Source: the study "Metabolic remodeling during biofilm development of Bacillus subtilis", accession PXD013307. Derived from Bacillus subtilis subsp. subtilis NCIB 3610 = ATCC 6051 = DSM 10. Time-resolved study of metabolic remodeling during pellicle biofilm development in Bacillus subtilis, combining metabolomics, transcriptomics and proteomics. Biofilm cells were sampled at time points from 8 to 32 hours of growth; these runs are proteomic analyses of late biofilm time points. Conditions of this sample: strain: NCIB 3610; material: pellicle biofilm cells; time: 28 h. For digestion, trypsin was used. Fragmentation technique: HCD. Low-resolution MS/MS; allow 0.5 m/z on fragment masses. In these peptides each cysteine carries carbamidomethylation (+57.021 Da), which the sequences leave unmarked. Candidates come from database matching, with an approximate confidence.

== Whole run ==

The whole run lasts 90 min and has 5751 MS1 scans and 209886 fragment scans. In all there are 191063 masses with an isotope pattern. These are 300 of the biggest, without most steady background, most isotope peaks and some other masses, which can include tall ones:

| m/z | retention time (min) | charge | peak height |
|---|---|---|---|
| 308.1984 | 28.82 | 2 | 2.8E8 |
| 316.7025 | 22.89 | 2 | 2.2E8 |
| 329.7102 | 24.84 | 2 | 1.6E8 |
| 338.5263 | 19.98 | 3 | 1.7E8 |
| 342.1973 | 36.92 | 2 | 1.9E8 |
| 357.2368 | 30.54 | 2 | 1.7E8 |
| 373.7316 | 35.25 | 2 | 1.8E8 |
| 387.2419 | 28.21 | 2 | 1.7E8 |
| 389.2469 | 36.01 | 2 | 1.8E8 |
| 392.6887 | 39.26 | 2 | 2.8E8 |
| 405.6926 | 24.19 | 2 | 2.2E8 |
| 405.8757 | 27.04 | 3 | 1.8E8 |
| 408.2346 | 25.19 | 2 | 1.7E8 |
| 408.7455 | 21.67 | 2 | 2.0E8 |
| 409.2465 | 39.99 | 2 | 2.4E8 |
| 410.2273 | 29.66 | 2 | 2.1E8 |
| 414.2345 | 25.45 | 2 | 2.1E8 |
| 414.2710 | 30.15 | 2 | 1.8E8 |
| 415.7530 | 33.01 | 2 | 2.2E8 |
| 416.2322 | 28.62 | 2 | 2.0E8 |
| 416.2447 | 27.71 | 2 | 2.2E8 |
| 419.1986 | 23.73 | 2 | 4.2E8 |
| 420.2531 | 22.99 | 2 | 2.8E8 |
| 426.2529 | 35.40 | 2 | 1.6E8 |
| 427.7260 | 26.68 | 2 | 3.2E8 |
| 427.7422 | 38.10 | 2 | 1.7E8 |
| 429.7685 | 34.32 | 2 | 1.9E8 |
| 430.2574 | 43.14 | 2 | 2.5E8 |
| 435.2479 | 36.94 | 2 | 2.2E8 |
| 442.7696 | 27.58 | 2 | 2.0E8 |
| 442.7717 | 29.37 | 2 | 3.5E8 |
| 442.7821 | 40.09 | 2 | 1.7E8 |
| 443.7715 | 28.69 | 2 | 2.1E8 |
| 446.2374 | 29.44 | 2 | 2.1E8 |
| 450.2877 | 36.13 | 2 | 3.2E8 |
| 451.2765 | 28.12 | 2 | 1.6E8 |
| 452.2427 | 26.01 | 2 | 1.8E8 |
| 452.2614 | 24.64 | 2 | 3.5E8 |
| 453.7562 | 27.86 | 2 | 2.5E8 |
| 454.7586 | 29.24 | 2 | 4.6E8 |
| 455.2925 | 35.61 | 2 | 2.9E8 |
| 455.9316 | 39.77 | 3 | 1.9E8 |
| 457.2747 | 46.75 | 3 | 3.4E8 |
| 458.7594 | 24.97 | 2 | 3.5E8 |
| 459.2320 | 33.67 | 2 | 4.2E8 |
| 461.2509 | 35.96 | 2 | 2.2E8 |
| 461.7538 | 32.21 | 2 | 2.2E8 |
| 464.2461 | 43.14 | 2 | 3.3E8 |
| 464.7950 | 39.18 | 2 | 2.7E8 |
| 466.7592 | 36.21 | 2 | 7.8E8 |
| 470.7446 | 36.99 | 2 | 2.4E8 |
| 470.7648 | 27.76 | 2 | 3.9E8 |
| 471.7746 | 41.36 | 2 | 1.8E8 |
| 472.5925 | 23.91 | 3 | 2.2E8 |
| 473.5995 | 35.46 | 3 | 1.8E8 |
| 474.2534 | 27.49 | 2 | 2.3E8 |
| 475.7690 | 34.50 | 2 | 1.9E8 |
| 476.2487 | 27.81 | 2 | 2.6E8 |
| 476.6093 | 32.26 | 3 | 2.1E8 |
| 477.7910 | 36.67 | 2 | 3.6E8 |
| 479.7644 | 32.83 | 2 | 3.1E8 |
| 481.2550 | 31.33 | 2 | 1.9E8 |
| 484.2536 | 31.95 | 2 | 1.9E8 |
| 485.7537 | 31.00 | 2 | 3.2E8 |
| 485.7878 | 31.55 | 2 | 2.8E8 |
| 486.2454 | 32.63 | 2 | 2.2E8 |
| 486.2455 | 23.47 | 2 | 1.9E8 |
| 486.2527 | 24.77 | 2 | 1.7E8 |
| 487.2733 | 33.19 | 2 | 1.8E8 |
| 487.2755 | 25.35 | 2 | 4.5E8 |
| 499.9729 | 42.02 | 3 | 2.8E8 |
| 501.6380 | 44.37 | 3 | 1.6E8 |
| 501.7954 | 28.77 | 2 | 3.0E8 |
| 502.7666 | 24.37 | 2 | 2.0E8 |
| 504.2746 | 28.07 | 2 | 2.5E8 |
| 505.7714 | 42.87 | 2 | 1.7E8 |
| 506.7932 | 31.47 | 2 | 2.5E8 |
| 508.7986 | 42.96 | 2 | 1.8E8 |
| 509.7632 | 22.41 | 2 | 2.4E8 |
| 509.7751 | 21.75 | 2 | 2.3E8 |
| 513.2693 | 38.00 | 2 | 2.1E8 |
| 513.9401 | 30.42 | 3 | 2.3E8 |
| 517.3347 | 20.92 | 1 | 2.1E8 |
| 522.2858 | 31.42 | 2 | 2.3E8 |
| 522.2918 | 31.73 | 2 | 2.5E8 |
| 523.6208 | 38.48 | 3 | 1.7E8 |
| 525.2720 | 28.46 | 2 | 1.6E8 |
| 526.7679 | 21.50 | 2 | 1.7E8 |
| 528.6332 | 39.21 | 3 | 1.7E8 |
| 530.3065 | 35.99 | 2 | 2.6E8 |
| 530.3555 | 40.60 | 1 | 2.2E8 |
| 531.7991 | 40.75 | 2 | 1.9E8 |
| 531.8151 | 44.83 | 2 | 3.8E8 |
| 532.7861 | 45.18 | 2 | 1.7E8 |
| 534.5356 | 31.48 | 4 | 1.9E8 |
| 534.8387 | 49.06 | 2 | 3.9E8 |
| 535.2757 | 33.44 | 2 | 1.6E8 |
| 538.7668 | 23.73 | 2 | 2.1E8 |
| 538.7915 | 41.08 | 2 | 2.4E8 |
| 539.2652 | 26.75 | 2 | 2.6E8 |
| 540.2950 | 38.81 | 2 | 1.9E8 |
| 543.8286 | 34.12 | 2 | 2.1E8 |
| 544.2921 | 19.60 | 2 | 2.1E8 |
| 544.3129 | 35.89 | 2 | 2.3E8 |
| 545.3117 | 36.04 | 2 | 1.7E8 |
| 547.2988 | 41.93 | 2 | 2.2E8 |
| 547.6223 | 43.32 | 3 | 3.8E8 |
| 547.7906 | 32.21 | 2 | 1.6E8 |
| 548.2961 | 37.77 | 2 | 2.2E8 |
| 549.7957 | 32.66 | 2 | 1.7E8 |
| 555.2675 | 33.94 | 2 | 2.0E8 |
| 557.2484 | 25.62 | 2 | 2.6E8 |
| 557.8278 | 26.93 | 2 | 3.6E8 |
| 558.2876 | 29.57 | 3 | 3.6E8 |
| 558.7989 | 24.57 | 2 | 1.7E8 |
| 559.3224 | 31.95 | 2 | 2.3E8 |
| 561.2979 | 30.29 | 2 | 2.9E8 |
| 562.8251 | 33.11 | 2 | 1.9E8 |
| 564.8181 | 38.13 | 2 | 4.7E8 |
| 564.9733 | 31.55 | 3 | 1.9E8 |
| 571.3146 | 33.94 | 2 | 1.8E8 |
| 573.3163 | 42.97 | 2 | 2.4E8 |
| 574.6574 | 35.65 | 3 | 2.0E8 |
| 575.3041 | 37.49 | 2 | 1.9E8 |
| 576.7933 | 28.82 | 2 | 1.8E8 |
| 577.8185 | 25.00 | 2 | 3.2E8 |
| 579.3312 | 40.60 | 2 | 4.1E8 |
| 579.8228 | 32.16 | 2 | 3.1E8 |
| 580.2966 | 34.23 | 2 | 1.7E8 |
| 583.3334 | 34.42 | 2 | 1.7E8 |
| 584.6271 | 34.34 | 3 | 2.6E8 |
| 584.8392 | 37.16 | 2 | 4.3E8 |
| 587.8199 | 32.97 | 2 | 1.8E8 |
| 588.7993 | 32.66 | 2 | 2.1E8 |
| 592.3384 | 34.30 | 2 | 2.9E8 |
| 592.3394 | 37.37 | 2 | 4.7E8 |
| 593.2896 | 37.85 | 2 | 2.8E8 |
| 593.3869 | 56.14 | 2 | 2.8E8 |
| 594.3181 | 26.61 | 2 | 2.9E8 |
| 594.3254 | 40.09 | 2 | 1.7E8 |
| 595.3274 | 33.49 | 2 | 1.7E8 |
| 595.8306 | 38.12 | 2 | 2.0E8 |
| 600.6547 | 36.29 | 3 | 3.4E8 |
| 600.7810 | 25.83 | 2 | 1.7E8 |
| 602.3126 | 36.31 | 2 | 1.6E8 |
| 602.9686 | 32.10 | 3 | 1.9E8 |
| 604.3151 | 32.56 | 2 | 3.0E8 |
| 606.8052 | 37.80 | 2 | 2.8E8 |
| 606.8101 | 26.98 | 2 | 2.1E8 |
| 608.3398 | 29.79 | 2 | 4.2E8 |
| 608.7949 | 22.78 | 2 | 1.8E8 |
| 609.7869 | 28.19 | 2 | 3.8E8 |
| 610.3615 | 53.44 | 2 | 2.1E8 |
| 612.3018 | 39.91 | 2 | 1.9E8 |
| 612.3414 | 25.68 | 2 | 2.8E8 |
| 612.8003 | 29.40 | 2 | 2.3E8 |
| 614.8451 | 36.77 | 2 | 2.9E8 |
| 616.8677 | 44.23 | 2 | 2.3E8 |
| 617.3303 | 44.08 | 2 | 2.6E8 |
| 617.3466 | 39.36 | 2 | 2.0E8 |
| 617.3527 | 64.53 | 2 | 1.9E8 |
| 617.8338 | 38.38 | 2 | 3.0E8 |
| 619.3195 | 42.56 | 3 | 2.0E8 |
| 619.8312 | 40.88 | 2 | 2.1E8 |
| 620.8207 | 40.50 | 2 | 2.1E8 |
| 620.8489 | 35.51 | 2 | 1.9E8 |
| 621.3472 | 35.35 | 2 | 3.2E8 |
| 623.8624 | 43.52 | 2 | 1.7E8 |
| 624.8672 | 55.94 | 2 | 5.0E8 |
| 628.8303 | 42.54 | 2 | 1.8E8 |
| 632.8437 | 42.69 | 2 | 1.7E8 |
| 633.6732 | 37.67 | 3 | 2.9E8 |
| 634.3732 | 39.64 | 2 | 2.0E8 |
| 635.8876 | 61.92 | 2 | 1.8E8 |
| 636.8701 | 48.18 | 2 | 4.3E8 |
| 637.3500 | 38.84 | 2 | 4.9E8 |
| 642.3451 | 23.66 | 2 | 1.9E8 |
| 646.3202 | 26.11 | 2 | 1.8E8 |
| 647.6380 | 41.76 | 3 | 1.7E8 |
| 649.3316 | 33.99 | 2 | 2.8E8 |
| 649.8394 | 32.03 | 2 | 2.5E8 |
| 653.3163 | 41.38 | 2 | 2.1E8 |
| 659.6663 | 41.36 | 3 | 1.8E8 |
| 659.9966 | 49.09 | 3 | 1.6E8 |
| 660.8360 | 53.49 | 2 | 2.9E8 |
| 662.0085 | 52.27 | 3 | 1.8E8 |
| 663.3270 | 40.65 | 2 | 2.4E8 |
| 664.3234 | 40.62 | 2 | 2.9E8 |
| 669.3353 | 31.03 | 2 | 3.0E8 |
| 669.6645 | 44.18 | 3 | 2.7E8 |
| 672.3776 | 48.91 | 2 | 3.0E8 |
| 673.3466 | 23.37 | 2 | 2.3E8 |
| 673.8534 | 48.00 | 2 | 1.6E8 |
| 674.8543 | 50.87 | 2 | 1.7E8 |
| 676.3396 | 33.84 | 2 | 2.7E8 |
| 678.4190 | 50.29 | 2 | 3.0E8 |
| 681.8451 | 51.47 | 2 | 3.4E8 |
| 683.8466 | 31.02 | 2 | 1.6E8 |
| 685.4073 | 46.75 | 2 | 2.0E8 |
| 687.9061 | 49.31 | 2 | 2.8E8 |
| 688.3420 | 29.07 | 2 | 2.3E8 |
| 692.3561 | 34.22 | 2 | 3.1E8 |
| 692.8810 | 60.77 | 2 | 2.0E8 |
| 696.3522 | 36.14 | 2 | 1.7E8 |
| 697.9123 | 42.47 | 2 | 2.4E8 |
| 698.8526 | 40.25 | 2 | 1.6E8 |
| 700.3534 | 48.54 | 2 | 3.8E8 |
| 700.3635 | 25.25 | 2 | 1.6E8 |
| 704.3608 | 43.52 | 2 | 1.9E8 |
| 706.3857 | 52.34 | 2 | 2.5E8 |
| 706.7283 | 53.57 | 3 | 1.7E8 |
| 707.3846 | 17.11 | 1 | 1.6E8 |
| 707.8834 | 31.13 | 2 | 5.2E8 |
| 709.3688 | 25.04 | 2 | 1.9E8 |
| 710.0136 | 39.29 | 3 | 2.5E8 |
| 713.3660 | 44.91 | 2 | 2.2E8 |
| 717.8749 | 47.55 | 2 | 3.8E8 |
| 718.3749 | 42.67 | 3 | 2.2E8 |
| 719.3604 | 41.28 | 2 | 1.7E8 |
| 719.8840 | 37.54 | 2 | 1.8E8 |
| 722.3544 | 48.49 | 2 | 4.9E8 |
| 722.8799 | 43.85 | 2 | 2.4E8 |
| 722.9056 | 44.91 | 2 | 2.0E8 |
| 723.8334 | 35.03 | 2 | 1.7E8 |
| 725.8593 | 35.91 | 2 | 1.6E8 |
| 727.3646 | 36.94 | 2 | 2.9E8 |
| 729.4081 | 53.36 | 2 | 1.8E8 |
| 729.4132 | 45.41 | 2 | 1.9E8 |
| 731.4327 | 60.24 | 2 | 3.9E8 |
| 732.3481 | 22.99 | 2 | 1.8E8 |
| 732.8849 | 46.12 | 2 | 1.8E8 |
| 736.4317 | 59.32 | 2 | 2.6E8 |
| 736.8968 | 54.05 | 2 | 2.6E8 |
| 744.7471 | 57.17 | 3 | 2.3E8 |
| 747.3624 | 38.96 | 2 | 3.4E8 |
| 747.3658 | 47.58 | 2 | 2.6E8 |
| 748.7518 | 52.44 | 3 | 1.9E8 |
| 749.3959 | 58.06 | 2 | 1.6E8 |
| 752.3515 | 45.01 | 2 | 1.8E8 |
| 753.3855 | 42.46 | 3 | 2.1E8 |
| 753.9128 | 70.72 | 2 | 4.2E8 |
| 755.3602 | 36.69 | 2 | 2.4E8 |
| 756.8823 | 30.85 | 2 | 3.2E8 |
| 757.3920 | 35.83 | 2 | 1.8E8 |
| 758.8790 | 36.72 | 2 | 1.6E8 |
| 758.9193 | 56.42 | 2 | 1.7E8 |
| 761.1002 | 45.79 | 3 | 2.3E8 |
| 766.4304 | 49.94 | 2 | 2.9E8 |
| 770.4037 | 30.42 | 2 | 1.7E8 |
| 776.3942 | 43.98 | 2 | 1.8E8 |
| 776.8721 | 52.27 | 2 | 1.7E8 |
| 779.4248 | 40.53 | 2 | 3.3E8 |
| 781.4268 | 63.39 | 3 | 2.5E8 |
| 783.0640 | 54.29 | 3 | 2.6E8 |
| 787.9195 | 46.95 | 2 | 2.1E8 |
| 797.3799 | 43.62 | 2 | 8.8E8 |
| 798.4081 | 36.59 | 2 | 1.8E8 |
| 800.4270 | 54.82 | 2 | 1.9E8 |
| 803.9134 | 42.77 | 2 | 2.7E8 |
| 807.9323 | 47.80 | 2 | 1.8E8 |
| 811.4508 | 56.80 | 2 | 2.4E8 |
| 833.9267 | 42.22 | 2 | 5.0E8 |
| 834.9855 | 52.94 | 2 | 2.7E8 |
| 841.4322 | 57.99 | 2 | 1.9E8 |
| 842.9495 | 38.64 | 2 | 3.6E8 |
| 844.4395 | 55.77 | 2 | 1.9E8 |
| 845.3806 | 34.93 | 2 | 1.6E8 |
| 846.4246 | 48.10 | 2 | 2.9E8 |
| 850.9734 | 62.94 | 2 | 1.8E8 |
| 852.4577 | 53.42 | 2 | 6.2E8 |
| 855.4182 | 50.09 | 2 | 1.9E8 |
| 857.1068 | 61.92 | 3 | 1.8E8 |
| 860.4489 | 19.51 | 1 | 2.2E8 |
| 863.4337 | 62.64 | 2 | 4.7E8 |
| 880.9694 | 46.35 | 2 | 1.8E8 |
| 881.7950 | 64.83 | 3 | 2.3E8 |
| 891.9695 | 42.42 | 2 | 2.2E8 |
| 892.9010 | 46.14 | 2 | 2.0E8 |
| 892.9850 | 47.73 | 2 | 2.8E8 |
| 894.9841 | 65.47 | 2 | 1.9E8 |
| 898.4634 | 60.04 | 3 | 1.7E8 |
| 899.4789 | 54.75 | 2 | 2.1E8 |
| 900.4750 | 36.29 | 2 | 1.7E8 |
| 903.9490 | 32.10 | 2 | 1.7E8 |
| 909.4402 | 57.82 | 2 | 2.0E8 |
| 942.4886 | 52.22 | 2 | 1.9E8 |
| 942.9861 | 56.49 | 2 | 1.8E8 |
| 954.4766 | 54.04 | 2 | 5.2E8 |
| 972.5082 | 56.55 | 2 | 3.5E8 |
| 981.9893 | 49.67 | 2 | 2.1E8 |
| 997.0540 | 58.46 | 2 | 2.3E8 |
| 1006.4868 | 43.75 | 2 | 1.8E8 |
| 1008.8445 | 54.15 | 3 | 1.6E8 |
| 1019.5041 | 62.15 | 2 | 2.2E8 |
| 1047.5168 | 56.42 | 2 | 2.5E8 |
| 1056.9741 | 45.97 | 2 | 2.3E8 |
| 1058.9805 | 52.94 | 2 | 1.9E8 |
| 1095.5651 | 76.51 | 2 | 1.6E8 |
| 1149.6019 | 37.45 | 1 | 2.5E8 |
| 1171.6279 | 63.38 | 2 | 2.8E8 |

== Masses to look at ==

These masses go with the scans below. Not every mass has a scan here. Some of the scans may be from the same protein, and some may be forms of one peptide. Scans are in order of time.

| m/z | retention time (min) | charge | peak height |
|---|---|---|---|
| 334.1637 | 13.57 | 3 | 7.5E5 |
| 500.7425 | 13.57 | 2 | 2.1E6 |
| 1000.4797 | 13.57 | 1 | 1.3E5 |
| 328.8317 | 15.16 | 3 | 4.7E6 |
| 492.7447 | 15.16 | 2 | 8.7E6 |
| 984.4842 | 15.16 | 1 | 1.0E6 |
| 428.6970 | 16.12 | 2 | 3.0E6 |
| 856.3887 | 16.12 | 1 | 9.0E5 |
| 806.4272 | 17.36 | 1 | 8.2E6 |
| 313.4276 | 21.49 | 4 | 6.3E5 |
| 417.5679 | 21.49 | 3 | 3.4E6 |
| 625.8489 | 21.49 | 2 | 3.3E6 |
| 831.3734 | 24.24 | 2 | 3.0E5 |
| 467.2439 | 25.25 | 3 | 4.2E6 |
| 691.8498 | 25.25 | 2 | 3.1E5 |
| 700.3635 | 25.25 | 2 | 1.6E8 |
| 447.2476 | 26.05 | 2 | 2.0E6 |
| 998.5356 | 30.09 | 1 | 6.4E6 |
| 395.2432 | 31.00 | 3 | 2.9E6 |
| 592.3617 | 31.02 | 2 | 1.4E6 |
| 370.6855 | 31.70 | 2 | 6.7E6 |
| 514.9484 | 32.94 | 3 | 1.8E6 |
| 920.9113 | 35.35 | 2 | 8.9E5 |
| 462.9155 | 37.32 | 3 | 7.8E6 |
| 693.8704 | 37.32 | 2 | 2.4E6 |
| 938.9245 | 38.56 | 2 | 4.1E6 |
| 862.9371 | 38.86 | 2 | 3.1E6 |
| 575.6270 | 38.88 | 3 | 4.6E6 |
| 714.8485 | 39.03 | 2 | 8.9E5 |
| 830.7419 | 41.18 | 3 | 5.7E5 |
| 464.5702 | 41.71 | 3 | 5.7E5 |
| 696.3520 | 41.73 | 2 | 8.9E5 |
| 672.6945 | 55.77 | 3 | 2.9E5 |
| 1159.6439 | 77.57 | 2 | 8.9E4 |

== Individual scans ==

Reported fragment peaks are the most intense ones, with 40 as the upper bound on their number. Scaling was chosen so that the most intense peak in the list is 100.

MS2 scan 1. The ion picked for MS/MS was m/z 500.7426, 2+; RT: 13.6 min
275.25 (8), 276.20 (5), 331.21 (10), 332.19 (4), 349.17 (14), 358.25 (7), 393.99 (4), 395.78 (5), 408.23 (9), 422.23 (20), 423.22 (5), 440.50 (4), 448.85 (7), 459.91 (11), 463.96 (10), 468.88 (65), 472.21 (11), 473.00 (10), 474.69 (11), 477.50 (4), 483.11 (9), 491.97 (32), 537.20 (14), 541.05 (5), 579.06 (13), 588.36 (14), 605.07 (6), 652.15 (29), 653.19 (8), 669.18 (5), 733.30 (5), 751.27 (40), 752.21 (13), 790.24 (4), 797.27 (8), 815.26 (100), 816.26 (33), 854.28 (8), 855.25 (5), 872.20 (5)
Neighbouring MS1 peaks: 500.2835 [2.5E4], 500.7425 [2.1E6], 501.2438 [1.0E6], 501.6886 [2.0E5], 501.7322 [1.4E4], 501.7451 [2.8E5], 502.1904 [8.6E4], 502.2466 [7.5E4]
Candidates, best first:
1. GKYDDM[Oxidation]KK (confidence 0.99)
Protein: Foldase protein PrsA (prsA, P24327)
Annotated peaks:
y(2) 275.25
b(3)-H2O 331.21
b(3) 349.17
y(6)²⁺ 408.23
y(3) 422.23
y(3) M+1 423.22
b(4) 463.96
y(7)²⁺ 472.21
parent-H2O²⁺ 491.97
y(4) 537.20
b(5) 579.06
y(5) 652.15
y(5) M+1 653.19
y(6)-H2O 797.27
y(6) 815.26
y(6) M+1 816.26
b(7) 854.28
b(7) M+1 855.25

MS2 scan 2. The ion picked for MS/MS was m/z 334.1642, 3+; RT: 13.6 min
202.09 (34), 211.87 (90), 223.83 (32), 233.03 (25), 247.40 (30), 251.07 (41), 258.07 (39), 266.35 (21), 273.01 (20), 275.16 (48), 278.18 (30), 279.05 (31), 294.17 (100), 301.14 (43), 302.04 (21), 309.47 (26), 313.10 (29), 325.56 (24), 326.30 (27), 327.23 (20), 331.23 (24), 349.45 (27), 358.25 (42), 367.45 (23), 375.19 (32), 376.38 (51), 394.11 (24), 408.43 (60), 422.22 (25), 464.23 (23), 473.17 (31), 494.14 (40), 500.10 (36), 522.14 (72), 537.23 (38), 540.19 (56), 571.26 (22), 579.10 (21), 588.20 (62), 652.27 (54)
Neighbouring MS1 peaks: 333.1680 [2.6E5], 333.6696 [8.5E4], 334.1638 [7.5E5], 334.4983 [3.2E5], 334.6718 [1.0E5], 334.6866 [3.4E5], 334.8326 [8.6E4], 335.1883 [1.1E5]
Same neutral mass as scan 1, in a different charge state and at about the same time. Recurring here: that scan's b(4), b(5), y(2), y(3), y(4), y(5) and y(6)²⁺.
Candidates, best first:
1. GKYDDM[Oxidation]KK (confidence 0.99)
Protein: Foldase protein PrsA (prsA, P24327)
Annotated peaks:
b(4)²⁺ 233.03
y(2) 275.16
b(3)-H2O 331.23
y(6)²⁺ 408.43
y(3) 422.22
b(4) 464.23
y(4) 537.23
b(5) 579.10
y(5) 652.27

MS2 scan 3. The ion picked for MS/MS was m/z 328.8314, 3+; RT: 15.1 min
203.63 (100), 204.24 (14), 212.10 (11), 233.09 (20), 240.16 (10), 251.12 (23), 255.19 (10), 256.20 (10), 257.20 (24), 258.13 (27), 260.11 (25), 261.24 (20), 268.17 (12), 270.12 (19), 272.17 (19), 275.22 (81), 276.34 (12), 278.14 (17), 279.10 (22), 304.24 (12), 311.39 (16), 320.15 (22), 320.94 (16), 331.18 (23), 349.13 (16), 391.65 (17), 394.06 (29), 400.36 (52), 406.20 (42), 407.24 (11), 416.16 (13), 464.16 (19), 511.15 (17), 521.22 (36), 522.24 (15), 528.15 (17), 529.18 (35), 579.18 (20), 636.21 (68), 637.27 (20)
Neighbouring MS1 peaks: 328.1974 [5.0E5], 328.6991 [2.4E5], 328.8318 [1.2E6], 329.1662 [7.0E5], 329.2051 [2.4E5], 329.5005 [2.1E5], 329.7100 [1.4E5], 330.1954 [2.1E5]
Compared with scan 1, the neutral mass is about 16.00 Da lighter. Shared peaks include scan 1's b(3), b(5) and y(2). Moved by the same mass, divided by the ion's charge: scan 1's y(3) to 406.20, y(4) to 521.22, y(5) to 636.21, y(6)²⁺ to 400.36.
Candidates, best first:
1. GKYDDMKK (confidence 0.99)
Protein: Foldase protein PrsA (prsA, P24327)
Annotated peaks:
y(3)²⁺ 203.63
b(4)²⁺ 233.09
y(2)-H2O 257.20
y(2)-NH3 258.13
y(2) 275.22
b(3)-H2O 331.18
b(3) 349.13
y(6)²⁺ 400.36
y(3) 406.20
y(3) M+1 407.24
b(4) or y(7)²⁺ 464.16
y(4) 521.22
y(4) M+1 522.24
b(5) 579.18
y(5) 636.21
y(5) M+1 637.27

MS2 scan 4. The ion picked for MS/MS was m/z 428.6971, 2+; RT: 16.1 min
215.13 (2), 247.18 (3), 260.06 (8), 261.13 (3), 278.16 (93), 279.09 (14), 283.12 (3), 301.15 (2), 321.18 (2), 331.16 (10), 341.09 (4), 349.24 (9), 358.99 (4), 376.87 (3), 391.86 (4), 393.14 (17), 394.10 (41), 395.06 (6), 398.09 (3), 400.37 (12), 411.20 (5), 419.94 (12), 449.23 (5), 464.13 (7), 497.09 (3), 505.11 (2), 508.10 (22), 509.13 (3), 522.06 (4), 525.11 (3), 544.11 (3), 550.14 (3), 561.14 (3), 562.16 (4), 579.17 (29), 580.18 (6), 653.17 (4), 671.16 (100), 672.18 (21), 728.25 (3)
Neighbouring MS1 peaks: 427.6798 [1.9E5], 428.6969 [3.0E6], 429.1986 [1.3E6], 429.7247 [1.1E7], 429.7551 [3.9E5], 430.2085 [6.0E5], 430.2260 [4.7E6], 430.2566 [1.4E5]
Against scan 3, this peptide measures about 128.09 Da lighter. Recurring here: scan 3's b(3) and b(5). Shifted by that mass: that scan's y(3) to 278.16 (y(2) here), y(4) to 393.14 (y(3) here), y(5) to 508.10 (y(4) here).
Candidates, best first:
1. GKYDDMK (confidence 0.99)
Protein: Foldase protein PrsA (prsA, P24327)
Annotated peaks:
y(2)-H2O 260.06
y(2) 278.16
a(3) 321.18
b(3)-H2O 331.16
b(3) 349.24
y(3) 393.14
y(6)²⁺ 400.37
parent-H2O²⁺ 419.94
b(4) 464.13
y(4) 508.10
y(4) M+1 509.13
b(5)-H2O 561.14
b(5)-NH3 562.16
b(5) 579.17
b(5) M+1 580.18
y(5)-H2O 653.17
y(5) 671.16
y(5) M+1 672.18

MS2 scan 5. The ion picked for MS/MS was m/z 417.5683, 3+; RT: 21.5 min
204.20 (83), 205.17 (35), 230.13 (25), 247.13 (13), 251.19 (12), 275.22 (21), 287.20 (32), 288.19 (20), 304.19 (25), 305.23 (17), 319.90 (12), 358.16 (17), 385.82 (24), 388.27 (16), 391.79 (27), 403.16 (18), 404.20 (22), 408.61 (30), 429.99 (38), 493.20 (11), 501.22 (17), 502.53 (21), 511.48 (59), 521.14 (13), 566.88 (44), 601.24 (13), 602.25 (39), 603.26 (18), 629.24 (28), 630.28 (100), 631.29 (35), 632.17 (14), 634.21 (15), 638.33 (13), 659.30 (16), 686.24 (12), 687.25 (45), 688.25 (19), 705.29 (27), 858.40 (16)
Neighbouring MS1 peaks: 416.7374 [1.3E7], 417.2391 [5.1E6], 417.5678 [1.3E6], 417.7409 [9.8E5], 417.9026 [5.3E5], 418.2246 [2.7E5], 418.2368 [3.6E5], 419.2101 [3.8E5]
Candidates, best first:
1. TQYGYHIIKK (confidence 0.99)
Protein: Foldase protein PrsA (prsA, P24327)
Annotated peaks:
b(2) 230.13
y(4)²⁺ 251.19
y(2) 275.22
y(7)³⁺ 287.20
y(5)²⁺ 319.90
y(3) 388.27
y(7)²⁺ 429.99
y(4) 501.22
y(8)²⁺ 511.48
y(5) 638.33
y(7) 858.40

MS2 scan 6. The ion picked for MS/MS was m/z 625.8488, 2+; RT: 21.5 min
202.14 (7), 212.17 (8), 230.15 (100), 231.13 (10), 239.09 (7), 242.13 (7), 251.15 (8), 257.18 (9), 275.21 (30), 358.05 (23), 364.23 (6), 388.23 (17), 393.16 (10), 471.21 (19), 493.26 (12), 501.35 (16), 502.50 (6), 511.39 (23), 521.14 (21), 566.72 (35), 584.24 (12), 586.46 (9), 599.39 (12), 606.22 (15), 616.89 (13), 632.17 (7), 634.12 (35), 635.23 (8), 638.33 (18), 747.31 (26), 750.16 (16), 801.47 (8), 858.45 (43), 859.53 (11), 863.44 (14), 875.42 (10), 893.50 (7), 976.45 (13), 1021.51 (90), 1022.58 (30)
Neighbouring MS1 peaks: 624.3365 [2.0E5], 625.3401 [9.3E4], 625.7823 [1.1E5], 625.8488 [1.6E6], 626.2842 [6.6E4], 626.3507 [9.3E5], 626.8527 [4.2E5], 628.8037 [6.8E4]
The same neutral mass as scan 5, in a different charge state and at about the same time. Shared peaks include that scan's b(2), y(2), y(3), y(4), y(5), y(7) and y(8)²⁺.
Candidates, best first:
1. TQYGYHIIKK (confidence 0.99)
Protein: Foldase protein PrsA (prsA, P24327)
Annotated peaks:
a(2) 202.14
b(2)-H2O 212.17
b(2) 230.15
y(2)-H2O 257.18
y(2) 275.21
y(3) 388.23
b(3) 393.16
y(4) 501.35
y(4) M+1 502.50
y(8)²⁺ 511.39
parent-H2O²⁺ 616.89
y(5) 638.33
b(6) 750.16
y(6) 801.47
y(7) 858.45
y(7) M+1 859.53
b(7) 863.44
b(8) 976.45
y(8) 1021.51
y(8) M+1 1022.58

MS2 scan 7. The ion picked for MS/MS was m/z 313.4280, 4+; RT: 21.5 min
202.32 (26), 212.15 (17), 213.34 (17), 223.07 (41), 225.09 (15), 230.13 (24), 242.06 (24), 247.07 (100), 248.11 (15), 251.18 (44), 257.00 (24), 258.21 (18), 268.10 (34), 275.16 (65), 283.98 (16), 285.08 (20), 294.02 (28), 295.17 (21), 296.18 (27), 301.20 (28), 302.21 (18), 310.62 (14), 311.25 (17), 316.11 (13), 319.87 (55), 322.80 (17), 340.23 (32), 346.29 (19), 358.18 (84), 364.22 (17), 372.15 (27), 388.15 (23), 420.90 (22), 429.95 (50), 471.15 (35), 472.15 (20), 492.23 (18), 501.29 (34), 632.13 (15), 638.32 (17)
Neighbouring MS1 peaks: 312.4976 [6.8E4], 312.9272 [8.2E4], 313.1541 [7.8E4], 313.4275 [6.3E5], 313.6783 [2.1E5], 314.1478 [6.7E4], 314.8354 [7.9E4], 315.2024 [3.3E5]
Same neutral mass as scan 6, in a different charge state and at about the same time. Recurring here: that scan's b(2), y(2), y(3), y(4) and y(5).
Candidates, best first:
1. TQYGYHIIKK (confidence 0.99)
Protein: Foldase protein PrsA (prsA, P24327)
Annotated peaks:
b(2) 230.13
y(4)²⁺ 251.18
y(6)³⁺ 268.10
y(2) 275.16
y(5)²⁺ 319.87
y(3) 388.15
y(7)²⁺ 429.95
y(4) 501.29
y(5) 638.32

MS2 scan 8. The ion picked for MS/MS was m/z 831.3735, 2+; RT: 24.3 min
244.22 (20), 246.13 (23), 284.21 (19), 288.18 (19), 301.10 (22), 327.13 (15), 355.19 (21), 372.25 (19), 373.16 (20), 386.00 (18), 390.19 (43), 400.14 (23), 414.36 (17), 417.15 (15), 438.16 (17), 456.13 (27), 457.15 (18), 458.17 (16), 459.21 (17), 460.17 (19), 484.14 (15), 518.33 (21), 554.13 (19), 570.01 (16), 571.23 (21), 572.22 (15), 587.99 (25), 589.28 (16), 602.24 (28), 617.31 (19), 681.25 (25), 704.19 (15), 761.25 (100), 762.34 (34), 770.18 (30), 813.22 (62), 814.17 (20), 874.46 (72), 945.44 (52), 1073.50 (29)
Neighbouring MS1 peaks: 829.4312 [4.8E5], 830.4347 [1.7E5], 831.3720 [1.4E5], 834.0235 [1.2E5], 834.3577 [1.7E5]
Candidates, best first:
1. EGDDGDQALGSVQGSAR (confidence 0.99)
Protein: Uncharacterized protein YojO (yojO, O31849)
Annotated peaks:
y(2) 246.13
y(4)-H2O or y(8)-H2O²⁺ 372.25
y(4)-NH3 373.16
y(4) 390.19
b(4) 417.15
b(5)-H2O 456.13
y(5) 518.33
b(6)-H2O 571.23
b(6) 589.28
y(6) 617.31
y(8) 761.25
y(8) M+1 762.34
b(8)-H2O 770.18
y(9) 874.46
y(10) 945.44
y(11) 1073.50

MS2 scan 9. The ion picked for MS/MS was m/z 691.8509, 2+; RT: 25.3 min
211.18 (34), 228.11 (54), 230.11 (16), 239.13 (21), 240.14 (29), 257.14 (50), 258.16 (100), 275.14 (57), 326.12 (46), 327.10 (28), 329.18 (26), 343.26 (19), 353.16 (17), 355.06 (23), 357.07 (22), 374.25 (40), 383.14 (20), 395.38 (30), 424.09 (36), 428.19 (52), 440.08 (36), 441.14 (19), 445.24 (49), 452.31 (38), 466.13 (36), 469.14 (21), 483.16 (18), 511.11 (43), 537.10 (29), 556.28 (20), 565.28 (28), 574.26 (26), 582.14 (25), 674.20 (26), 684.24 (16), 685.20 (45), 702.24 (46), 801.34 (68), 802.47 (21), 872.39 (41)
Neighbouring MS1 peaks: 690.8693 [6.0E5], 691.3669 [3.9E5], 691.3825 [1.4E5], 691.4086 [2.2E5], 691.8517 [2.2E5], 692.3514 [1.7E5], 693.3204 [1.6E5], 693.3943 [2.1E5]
Candidates, best first:
1. LNDN[Ammonia-loss]AAVQEAVQK (confidence 0.60)
2. LN[Ammonia-loss]DNAAVQEAVQK (confidence 0.10)
Positional isomers that this scan does not fully resolve.
Protein: Foldase protein PrsA (prsA, P24327), if the peptide is right
Annotated peaks, taking the likeliest candidate:
b(2) 228.11
y(2)-H2O 257.14
y(2) 275.14
b(3)-NH3 326.12
y(3)-NH3 357.07
y(3) 374.25
b(4) 440.08
y(4) 445.24
a(5) 483.16
b(5) 511.11
y(5)-H2O 556.28
y(5) 574.26
b(6) 582.14
y(6)-H2O 684.24
y(6) 702.24
y(7) 801.34
y(7) M+1 802.47
y(8) 872.39

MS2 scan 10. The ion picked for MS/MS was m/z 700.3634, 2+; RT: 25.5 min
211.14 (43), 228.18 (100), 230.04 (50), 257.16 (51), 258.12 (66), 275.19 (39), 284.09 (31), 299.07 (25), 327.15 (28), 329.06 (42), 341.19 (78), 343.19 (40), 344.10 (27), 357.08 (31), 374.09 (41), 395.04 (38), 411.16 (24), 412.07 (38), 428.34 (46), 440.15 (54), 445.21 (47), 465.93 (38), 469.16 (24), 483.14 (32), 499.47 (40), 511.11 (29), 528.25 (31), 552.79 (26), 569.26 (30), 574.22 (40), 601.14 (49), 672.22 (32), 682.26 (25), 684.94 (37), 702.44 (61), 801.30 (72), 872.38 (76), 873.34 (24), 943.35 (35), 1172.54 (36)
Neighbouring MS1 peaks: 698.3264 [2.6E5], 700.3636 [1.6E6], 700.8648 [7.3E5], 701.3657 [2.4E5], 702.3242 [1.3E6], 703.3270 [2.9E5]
Candidates, best first:
1. LNDNAAVQEAVQK (confidence 0.99)
Protein: Foldase protein PrsA (prsA, P24327)
Annotated peaks:
b(2)-NH3 211.14
b(2) 228.18
y(2)-H2O 257.16
y(2) 275.19
b(3) 343.19
y(3) 374.09
b(4)-NH3 440.15
y(4) 445.21
b(5)-NH3 511.11
b(5) 528.25
y(5) 574.22
y(6) 702.44
y(7) 801.30
y(8) 872.38
y(8) M+1 873.34
y(9) 943.35
y(11) 1172.54

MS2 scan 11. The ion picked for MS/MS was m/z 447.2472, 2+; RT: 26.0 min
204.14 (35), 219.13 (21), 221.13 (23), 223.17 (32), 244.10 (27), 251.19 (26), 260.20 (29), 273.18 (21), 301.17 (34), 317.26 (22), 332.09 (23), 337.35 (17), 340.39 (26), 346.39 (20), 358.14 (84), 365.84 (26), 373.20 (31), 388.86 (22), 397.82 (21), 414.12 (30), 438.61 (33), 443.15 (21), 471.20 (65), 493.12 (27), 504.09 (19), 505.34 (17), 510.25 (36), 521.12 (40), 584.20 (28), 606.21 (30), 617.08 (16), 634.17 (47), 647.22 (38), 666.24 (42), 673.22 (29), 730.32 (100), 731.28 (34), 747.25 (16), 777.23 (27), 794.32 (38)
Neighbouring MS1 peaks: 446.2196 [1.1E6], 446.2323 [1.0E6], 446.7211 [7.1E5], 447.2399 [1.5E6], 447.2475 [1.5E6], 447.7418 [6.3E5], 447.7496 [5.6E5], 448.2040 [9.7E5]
Candidates, best first:
1. YGYHIIK (confidence 0.99)
Protein: Foldase protein PrsA (prsA, P24327)
Annotated peaks:
b(2) 221.13
y(2) 260.20
y(5)²⁺ 337.35
y(6)²⁺ 365.84
y(3) 373.20
y(4) 510.25
b(4) 521.12
a(5) 606.21
b(5) 634.17
y(5) 673.22
y(6) 730.32
y(6) M+1 731.28
b(6) 747.25

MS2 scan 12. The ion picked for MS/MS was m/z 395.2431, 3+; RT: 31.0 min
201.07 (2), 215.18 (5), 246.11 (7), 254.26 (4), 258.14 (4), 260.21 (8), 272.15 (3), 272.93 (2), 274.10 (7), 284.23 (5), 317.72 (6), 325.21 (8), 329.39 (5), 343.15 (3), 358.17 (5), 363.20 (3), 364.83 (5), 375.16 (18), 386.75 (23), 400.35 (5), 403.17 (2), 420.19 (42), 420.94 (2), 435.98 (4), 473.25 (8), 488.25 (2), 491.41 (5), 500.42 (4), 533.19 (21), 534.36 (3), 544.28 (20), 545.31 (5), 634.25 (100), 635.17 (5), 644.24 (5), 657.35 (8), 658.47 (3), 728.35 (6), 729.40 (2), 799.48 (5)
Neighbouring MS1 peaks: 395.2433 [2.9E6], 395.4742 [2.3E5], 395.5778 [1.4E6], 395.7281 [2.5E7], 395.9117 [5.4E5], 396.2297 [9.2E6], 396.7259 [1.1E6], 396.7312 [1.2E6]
Candidates, best first:
1. AIEAAAIAGIKR (confidence 0.99)
Protein: Uncharacterized sugar epimerase YhfK (yhfK, O07609)
Annotated peaks:
y(6)²⁺ 329.39
y(7)²⁺ 364.83
y(8)²⁺ 400.35
y(4) 473.25
y(10)²⁺ 500.42
y(5) 544.28
y(5) M+1 545.31
y(6) 657.35
y(6) M+1 658.47
y(7) 728.35
y(7) M+1 729.40
y(8) 799.48

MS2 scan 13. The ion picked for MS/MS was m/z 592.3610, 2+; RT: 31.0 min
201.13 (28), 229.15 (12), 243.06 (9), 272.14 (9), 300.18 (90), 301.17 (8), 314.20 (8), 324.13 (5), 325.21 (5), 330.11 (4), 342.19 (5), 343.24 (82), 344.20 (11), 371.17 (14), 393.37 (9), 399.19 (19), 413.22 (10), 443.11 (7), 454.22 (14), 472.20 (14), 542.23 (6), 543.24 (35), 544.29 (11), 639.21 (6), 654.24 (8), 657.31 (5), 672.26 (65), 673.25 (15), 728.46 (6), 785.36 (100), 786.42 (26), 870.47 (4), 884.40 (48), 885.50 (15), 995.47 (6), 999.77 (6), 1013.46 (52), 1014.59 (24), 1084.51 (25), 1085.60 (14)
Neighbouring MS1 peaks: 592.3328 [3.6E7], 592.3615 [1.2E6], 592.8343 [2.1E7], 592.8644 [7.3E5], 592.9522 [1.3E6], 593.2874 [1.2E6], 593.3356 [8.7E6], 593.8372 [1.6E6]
Candidates, best first:
1. AIEAAAIAGIKR (confidence 0.90)
Protein: Uncharacterized sugar epimerase YhfK (yhfK, O07609)
Annotated peaks:
b(3) 314.20
y(3)-NH3 399.19
y(6) 657.31
y(7) 728.46
y(9) 870.47
y(10) 999.77

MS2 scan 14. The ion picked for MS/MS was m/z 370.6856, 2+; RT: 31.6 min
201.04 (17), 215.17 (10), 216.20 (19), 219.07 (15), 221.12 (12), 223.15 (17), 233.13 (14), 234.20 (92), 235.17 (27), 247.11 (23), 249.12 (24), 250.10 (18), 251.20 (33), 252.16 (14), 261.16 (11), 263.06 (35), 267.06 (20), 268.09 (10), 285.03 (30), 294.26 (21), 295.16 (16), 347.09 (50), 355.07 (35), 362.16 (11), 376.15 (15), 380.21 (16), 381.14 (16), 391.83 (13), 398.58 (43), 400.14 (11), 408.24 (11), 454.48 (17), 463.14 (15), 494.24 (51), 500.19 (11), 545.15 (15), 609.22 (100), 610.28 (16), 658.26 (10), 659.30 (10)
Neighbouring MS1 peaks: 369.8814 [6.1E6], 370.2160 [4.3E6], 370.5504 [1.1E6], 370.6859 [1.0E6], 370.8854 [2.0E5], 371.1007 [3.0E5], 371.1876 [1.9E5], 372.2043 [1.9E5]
Candidates, best first: unassigned

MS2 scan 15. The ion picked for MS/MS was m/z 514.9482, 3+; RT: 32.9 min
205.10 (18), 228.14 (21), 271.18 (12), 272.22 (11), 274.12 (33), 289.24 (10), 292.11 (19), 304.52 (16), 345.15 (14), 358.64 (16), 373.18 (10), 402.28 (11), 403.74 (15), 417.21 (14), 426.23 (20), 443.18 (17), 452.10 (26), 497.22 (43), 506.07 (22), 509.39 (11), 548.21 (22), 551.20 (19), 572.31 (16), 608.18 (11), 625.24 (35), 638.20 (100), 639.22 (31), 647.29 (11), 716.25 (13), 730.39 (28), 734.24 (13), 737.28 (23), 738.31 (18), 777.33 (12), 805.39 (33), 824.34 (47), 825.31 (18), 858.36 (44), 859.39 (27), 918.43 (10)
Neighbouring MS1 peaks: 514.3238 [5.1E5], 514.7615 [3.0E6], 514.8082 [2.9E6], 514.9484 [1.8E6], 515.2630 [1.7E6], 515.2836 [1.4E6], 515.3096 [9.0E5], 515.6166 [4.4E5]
Candidates, best first:
1. RFIMVSALQAHNR (confidence 0.99)
Protein: Uncharacterized sugar epimerase YhfK (yhfK, O07609)
Annotated peaks:
y(2) 289.24
b(6)-H2O²⁺ 358.64
b(3) 417.21
y(3) 426.23
y(4) 497.22
b(4) 548.21
y(5) 625.24
b(5) 647.29
b(6) 734.24
b(7) 805.39
b(8) 918.43

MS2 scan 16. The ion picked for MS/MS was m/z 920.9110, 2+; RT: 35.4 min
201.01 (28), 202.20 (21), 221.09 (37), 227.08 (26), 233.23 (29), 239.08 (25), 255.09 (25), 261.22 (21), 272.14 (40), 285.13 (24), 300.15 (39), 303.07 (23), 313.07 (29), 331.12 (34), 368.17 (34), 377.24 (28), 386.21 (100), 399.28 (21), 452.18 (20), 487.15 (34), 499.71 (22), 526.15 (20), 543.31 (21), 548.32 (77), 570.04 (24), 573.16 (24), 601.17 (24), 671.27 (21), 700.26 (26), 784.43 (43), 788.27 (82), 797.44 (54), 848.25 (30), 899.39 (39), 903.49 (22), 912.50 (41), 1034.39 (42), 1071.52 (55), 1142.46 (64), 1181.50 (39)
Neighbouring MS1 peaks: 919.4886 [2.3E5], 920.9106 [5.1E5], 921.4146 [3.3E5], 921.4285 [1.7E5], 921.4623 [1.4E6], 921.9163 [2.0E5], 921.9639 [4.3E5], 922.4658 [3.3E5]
Candidates, best first:
1. NSENNTFDASNVGNMVK (confidence 0.90)
Protein: Uncharacterized protein YhcM (yhcM, P54597)
Annotated peaks:
a(3) 303.07
b(3)-H2O 313.07
b(3) 331.12
y(3) 377.24
y(5) 548.32
y(8) 848.25
y(10) 1034.39
y(11) 1181.50

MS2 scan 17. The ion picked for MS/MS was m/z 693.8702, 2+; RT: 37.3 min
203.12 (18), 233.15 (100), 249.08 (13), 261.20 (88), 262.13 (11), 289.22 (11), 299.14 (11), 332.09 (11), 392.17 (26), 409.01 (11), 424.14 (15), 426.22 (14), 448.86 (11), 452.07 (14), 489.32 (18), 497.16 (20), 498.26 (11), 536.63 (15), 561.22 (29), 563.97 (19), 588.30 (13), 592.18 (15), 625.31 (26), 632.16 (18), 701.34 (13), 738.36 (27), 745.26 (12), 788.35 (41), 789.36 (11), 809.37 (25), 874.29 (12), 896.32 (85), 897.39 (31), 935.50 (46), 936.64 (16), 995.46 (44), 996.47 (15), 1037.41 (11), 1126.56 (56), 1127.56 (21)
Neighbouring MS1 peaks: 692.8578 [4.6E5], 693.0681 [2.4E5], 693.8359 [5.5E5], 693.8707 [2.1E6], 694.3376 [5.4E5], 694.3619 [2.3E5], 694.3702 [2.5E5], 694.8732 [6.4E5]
Against scan 15, this peptide measures about 156.10 Da lighter. Shared peaks include that scan's y(2), y(3), y(4) and y(5). Shifted by that mass: that scan's b(3) to 261.20 (b(2) here), b(4) to 392.17 (b(3) here).
Candidates, best first:
1. FIMVSALQAHNR (confidence 0.99)
Protein: Uncharacterized sugar epimerase YhfK (yhfK, O07609)
Annotated peaks:
a(2) 233.15
b(2) 261.20
y(2) 289.22
b(3) 392.17
y(3) 426.22
y(8)²⁺ 448.86
y(4) 497.16
b(5)-NH3 561.22
y(10)²⁺ 563.97
y(5) 625.31
y(6) 738.36
y(7) 809.37
y(8) 896.32
y(8) M+1 897.39
y(9) 995.46
y(9) M+1 996.47
y(10) 1126.56
y(10) M+1 1127.56

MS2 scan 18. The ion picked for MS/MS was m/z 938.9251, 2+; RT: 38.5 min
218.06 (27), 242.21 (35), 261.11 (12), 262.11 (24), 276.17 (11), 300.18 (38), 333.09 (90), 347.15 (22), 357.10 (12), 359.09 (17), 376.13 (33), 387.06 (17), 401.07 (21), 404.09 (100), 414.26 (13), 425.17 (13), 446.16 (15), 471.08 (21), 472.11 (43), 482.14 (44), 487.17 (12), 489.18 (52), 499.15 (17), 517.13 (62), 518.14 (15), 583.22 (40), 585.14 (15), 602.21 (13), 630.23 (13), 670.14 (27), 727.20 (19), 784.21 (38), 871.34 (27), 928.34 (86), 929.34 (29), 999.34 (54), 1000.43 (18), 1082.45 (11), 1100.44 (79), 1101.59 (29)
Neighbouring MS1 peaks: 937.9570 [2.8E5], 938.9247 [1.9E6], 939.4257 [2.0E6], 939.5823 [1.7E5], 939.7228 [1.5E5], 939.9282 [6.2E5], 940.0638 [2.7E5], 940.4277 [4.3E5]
Candidates, best first:
1. GCDAIIFTAGSGGSTGYDK (confidence 0.99)
Protein: Uncharacterized sugar epimerase YhfK (yhfK, O07609)
Annotated peaks:
b(2) 218.06
y(2) 262.11
b(3) 333.09
b(4)-NH3 387.06
b(4) 404.09
y(3) 425.17
y(4) 482.14
a(5) 489.18
b(5)-H2O 499.15
b(5) 517.13
b(5) M+1 518.14
y(5) 583.22
a(6) 602.21
b(6) 630.23
y(6) 670.14
y(7) 727.20
y(8) 784.21
y(9) 871.34
y(10) 928.34
y(10) M+1 929.34
y(11) 999.34
y(11) M+1 1000.43
y(12)-H2O 1082.45
y(12) 1100.44
y(12) M+1 1101.59

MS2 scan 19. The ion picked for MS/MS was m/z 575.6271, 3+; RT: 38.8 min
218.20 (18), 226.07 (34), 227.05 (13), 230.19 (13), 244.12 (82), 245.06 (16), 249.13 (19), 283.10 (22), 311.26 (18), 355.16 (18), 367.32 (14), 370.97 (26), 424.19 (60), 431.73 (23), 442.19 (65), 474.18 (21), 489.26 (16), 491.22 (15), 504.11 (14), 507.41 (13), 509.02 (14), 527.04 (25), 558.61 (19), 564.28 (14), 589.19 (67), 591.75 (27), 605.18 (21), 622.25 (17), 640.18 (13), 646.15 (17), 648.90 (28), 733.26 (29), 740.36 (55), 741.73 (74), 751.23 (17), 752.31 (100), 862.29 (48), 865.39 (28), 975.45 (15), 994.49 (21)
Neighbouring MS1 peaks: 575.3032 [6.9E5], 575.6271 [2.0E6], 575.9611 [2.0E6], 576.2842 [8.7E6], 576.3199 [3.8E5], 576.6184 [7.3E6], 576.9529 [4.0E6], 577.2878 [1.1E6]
Candidates, best first:
1. ENWNEALKPYYVAK (confidence 0.90)
Protein: Uncharacterized sugar epimerase YhfK (yhfK, O07609)
Annotated peaks:
y(2) 218.20
b(2)-H2O 226.07
b(2) 244.12
y(6)²⁺ 370.97
y(8)²⁺ 491.22
y(9)²⁺ 527.04
y(10)²⁺ 591.75
y(6) 740.36
y(12)²⁺ 741.73

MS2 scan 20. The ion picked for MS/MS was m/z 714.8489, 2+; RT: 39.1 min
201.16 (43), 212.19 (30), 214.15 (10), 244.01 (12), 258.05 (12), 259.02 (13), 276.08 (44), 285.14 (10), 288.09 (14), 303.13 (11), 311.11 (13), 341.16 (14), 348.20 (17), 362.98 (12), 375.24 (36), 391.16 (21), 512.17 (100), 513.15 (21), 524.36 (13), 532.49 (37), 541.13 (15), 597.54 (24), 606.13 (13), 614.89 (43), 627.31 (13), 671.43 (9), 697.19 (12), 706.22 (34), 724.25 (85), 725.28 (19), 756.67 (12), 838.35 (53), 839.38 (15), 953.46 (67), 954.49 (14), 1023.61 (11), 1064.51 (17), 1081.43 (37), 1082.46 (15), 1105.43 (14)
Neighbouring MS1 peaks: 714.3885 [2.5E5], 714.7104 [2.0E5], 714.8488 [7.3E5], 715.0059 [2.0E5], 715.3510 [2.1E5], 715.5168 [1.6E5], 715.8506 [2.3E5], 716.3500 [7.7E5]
Candidates, best first:
1. SLFQDNPDHSIR (confidence 0.99)
Protein: Uncharacterized sugar epimerase YhfK (yhfK, O07609)
Annotated peaks:
b(2) 201.16
y(2) 288.09
b(3) 348.20
y(6)²⁺ 362.98
y(3) 375.24
y(4) 512.17
y(4) M+1 513.15
y(9)²⁺ 541.13
y(10)²⁺ 614.89
y(5) 627.31
y(11)²⁺ 671.43
parent-H2O²⁺ 706.22
y(6) 724.25
y(6) M+1 725.28
y(7) 838.35
y(7) M+1 839.38
y(8) 953.46
y(8) M+1 954.49
y(9)-NH3 1064.51
y(9) 1081.43
y(9) M+1 1082.46

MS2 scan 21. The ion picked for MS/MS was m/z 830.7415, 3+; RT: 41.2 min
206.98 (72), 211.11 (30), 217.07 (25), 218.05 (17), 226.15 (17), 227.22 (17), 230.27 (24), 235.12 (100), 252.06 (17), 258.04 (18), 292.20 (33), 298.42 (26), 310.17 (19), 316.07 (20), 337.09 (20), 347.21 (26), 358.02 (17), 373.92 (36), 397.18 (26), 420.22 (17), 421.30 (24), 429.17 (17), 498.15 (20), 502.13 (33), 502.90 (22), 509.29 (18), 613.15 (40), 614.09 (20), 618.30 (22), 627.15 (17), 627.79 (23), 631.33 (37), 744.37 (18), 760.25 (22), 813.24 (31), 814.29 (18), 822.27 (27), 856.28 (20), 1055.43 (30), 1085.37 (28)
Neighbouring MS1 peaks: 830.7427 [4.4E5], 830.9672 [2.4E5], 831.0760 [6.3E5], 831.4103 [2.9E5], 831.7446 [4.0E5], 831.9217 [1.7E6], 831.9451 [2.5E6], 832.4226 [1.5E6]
Candidates, best first:
1. YAFPIYKEPQPATSEEELSYK (confidence 0.90)
Protein: Uncharacterized protein YojO (yojO, O31849)
Annotated peaks:
a(2) 206.98
b(2)-H2O 217.07
b(2) 235.12
y(2)-H2O 292.20
y(2) 310.17
y(3) 397.18
y(11)²⁺ 627.15
y(18)²⁺ 1055.43
y(9) 1085.37

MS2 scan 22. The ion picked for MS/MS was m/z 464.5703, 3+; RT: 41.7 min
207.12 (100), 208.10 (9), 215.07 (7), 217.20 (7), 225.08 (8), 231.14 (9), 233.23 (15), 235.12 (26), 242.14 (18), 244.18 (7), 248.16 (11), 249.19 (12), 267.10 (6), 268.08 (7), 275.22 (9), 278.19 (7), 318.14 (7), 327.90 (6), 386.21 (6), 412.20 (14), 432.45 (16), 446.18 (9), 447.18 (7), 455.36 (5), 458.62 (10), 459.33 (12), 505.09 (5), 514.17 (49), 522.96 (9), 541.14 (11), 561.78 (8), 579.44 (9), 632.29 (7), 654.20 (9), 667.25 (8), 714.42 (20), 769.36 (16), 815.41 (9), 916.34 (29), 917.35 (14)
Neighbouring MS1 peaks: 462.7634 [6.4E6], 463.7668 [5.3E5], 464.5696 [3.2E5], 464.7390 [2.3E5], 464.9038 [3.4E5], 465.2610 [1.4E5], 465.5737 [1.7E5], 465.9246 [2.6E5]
Candidates, best first:
1. SFLQFDIEHGAK (confidence 0.99)
Protein: Uncharacterized protein YojO (yojO, O31849)
Annotated peaks:
a(2) 207.12
b(2)-H2O 217.20
b(2) 235.12
y(3) 275.22
y(6)²⁺ 327.90
y(4) 412.20
y(9)-H2O²⁺ or y(9)-NH3²⁺ 514.17
y(9)²⁺ 522.96
y(5) 541.14
y(6) 654.20
y(7) 769.36
y(8) 916.34
y(8) M+1 917.35

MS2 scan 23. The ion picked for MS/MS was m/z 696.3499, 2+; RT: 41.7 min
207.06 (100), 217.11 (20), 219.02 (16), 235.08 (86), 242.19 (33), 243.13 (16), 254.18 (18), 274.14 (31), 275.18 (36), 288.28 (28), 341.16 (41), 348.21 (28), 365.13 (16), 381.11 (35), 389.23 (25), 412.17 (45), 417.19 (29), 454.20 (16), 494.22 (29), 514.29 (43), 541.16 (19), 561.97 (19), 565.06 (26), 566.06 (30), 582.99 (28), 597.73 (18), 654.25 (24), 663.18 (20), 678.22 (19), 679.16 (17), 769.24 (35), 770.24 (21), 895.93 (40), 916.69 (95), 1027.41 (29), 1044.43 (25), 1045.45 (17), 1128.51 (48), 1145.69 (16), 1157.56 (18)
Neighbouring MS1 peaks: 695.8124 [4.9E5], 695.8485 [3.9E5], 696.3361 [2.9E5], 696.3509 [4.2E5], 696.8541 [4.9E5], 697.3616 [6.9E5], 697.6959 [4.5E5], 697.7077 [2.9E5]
The same neutral mass as scan 22, at another charge and at about the same time. The peaks in common include scan 22's b(2), y(3), y(4), y(5), y(6) and y(7).
Candidates, best first:
1. SFLQFDIEHGAK (confidence 0.99)
Protein: Uncharacterized protein YojO (yojO, O31849)
Annotated peaks:
a(2) 207.06
b(2)-H2O 217.11
b(2) 235.08
y(3) 275.18
b(3) 348.21
y(4) 412.17
y(5) 541.16
y(6) 654.25
y(7) 769.24
y(7) M+1 770.24
y(9)-NH3 1027.41
y(9) 1044.43
y(9) M+1 1045.45
y(10) 1157.56

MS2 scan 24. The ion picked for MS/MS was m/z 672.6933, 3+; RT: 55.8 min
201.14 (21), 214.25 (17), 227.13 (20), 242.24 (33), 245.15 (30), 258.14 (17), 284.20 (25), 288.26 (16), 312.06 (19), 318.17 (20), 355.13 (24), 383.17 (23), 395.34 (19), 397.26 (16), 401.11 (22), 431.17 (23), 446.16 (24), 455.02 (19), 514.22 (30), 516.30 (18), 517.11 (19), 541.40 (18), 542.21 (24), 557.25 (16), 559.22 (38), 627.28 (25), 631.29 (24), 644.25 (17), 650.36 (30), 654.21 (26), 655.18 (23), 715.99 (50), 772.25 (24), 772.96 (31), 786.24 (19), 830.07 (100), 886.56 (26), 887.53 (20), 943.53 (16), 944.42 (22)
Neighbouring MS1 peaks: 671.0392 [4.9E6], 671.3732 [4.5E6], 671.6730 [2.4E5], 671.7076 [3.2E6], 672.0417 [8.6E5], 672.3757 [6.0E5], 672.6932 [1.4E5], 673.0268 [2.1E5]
Candidates, best first:
1. EDIDLMRPFIEQQLLR (confidence 0.99)
Protein: Uncharacterized protein YojO (yojO, O31849)
Annotated peaks:
y(3)²⁺ 201.14
b(2)-H2O 227.13
b(2) 245.15
y(2) 288.26
y(3) 401.11
b(9)²⁺ 559.22
y(10)²⁺ 650.36
y(11)²⁺ 715.99
y(6) 786.24
y(13)²⁺ 830.07
y(14)²⁺ 886.56
y(15)²⁺ 944.42

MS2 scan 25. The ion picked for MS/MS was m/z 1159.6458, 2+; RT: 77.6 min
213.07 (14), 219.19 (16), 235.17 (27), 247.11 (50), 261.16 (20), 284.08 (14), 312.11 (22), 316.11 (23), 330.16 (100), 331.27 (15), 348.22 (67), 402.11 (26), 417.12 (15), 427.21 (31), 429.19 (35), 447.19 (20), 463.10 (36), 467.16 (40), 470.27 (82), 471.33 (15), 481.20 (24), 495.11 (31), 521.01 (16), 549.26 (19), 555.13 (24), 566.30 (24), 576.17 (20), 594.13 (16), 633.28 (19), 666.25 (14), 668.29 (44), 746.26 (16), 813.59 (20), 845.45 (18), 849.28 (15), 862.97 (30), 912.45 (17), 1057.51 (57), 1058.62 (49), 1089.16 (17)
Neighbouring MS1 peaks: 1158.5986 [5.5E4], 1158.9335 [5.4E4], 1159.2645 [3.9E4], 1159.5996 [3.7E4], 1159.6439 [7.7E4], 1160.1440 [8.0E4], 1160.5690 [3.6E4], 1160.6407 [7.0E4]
Candidates, best first:
1. FSIFVPDVDQLPDVLYPLLK (confidence 0.90)
Protein: Uncharacterized protein YojO (yojO, O31849)
Annotated peaks:
b(2) 235.17
b(3)-H2O 330.16
b(3) 348.22
a(4) 467.16
y(4) 470.27
y(4) M+1 471.33
b(4) 495.11
a(5) 566.30
b(5)-H2O 576.17
b(5) 594.13
y(5) 633.28
y(6) 746.26
y(7) 845.45
y(15)²⁺ 862.97
y(16)²⁺ 912.45
y(9) 1057.51

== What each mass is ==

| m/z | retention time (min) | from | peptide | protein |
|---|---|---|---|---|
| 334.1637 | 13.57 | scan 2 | GKYDDM[Oxidation]KK | prsA |
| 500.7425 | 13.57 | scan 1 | GKYDDM[Oxidation]KK | prsA |
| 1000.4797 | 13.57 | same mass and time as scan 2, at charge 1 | GKYDDM[Oxidation]KK | prsA |
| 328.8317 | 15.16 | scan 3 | GKYDDMKK | prsA |
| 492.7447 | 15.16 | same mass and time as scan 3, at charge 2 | GKYDDMKK | prsA |
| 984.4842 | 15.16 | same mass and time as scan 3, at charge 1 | GKYDDMKK | prsA |
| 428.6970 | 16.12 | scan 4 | GKYDDMK | prsA |
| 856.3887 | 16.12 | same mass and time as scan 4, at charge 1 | GKYDDMK | prsA |
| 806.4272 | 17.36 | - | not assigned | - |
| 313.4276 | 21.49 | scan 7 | TQYGYHIIKK | prsA |
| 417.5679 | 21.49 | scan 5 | TQYGYHIIKK | prsA |
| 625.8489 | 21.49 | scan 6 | TQYGYHIIKK | prsA |
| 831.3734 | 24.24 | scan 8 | EGDDGDQALGSVQGSAR | yojO |
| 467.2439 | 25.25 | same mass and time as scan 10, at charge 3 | LNDNAAVQEAVQK | prsA |
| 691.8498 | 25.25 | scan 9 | LNDN[Ammonia-loss]AAVQEAVQK (uncertain) | prsA, if the peptide is right |
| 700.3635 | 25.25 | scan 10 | LNDNAAVQEAVQK | prsA |
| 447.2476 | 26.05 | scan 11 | YGYHIIK | prsA |
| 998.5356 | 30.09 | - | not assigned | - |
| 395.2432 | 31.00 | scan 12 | AIEAAAIAGIKR | yhfK |
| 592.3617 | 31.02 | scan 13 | AIEAAAIAGIKR | yhfK |
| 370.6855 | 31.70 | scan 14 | not assigned | - |
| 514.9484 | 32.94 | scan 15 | RFIMVSALQAHNR | yhfK |
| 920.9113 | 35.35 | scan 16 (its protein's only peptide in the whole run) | NSENNTFDASNVGNMVK | yhcM (rests on one peptide) |
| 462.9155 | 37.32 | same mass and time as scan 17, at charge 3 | FIMVSALQAHNR | yhfK |
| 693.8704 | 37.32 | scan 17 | FIMVSALQAHNR | yhfK |
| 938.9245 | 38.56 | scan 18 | GCDAIIFTAGSGGSTGYDK | yhfK |
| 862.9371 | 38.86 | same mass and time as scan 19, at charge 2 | ENWNEALKPYYVAK | yhfK |
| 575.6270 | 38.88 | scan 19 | ENWNEALKPYYVAK | yhfK |
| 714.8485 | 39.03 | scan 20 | SLFQDNPDHSIR | yhfK |
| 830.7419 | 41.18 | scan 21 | YAFPIYKEPQPATSEEELSYK | yojO |
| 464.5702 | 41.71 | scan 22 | SFLQFDIEHGAK | yojO |
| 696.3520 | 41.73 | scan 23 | SFLQFDIEHGAK | yojO |
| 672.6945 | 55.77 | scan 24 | EDIDLMRPFIEQQLLR | yojO |
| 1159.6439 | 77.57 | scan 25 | FSIFVPDVDQLPDVLYPLLK | yojO |

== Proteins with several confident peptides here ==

- Scans 1, 2, 3, 4, 5, 6, 7, 10 and 11: 5 peptides of Foldase protein PrsA (prsA, P24327). These scans cover residues 213-222, 227-234 and 245-257 of its 292 residues. Scan 9 may belong here too.
- Scans 8, 21, 22, 23, 24 and 25: 5 peptides of Uncharacterized protein YojO (yojO, O31849). These scans cover residues 180-195, 288-299, 309-325, 358-378 and 611-630 of its 638 residues.
- Scans 12, 13, 15, 17, 18, 19 and 20: 6 peptides of Uncharacterized sugar epimerase YhfK (yhfK, O07609). These scans cover residues 18-29, 66-84 and 96-133 of its 214 residues.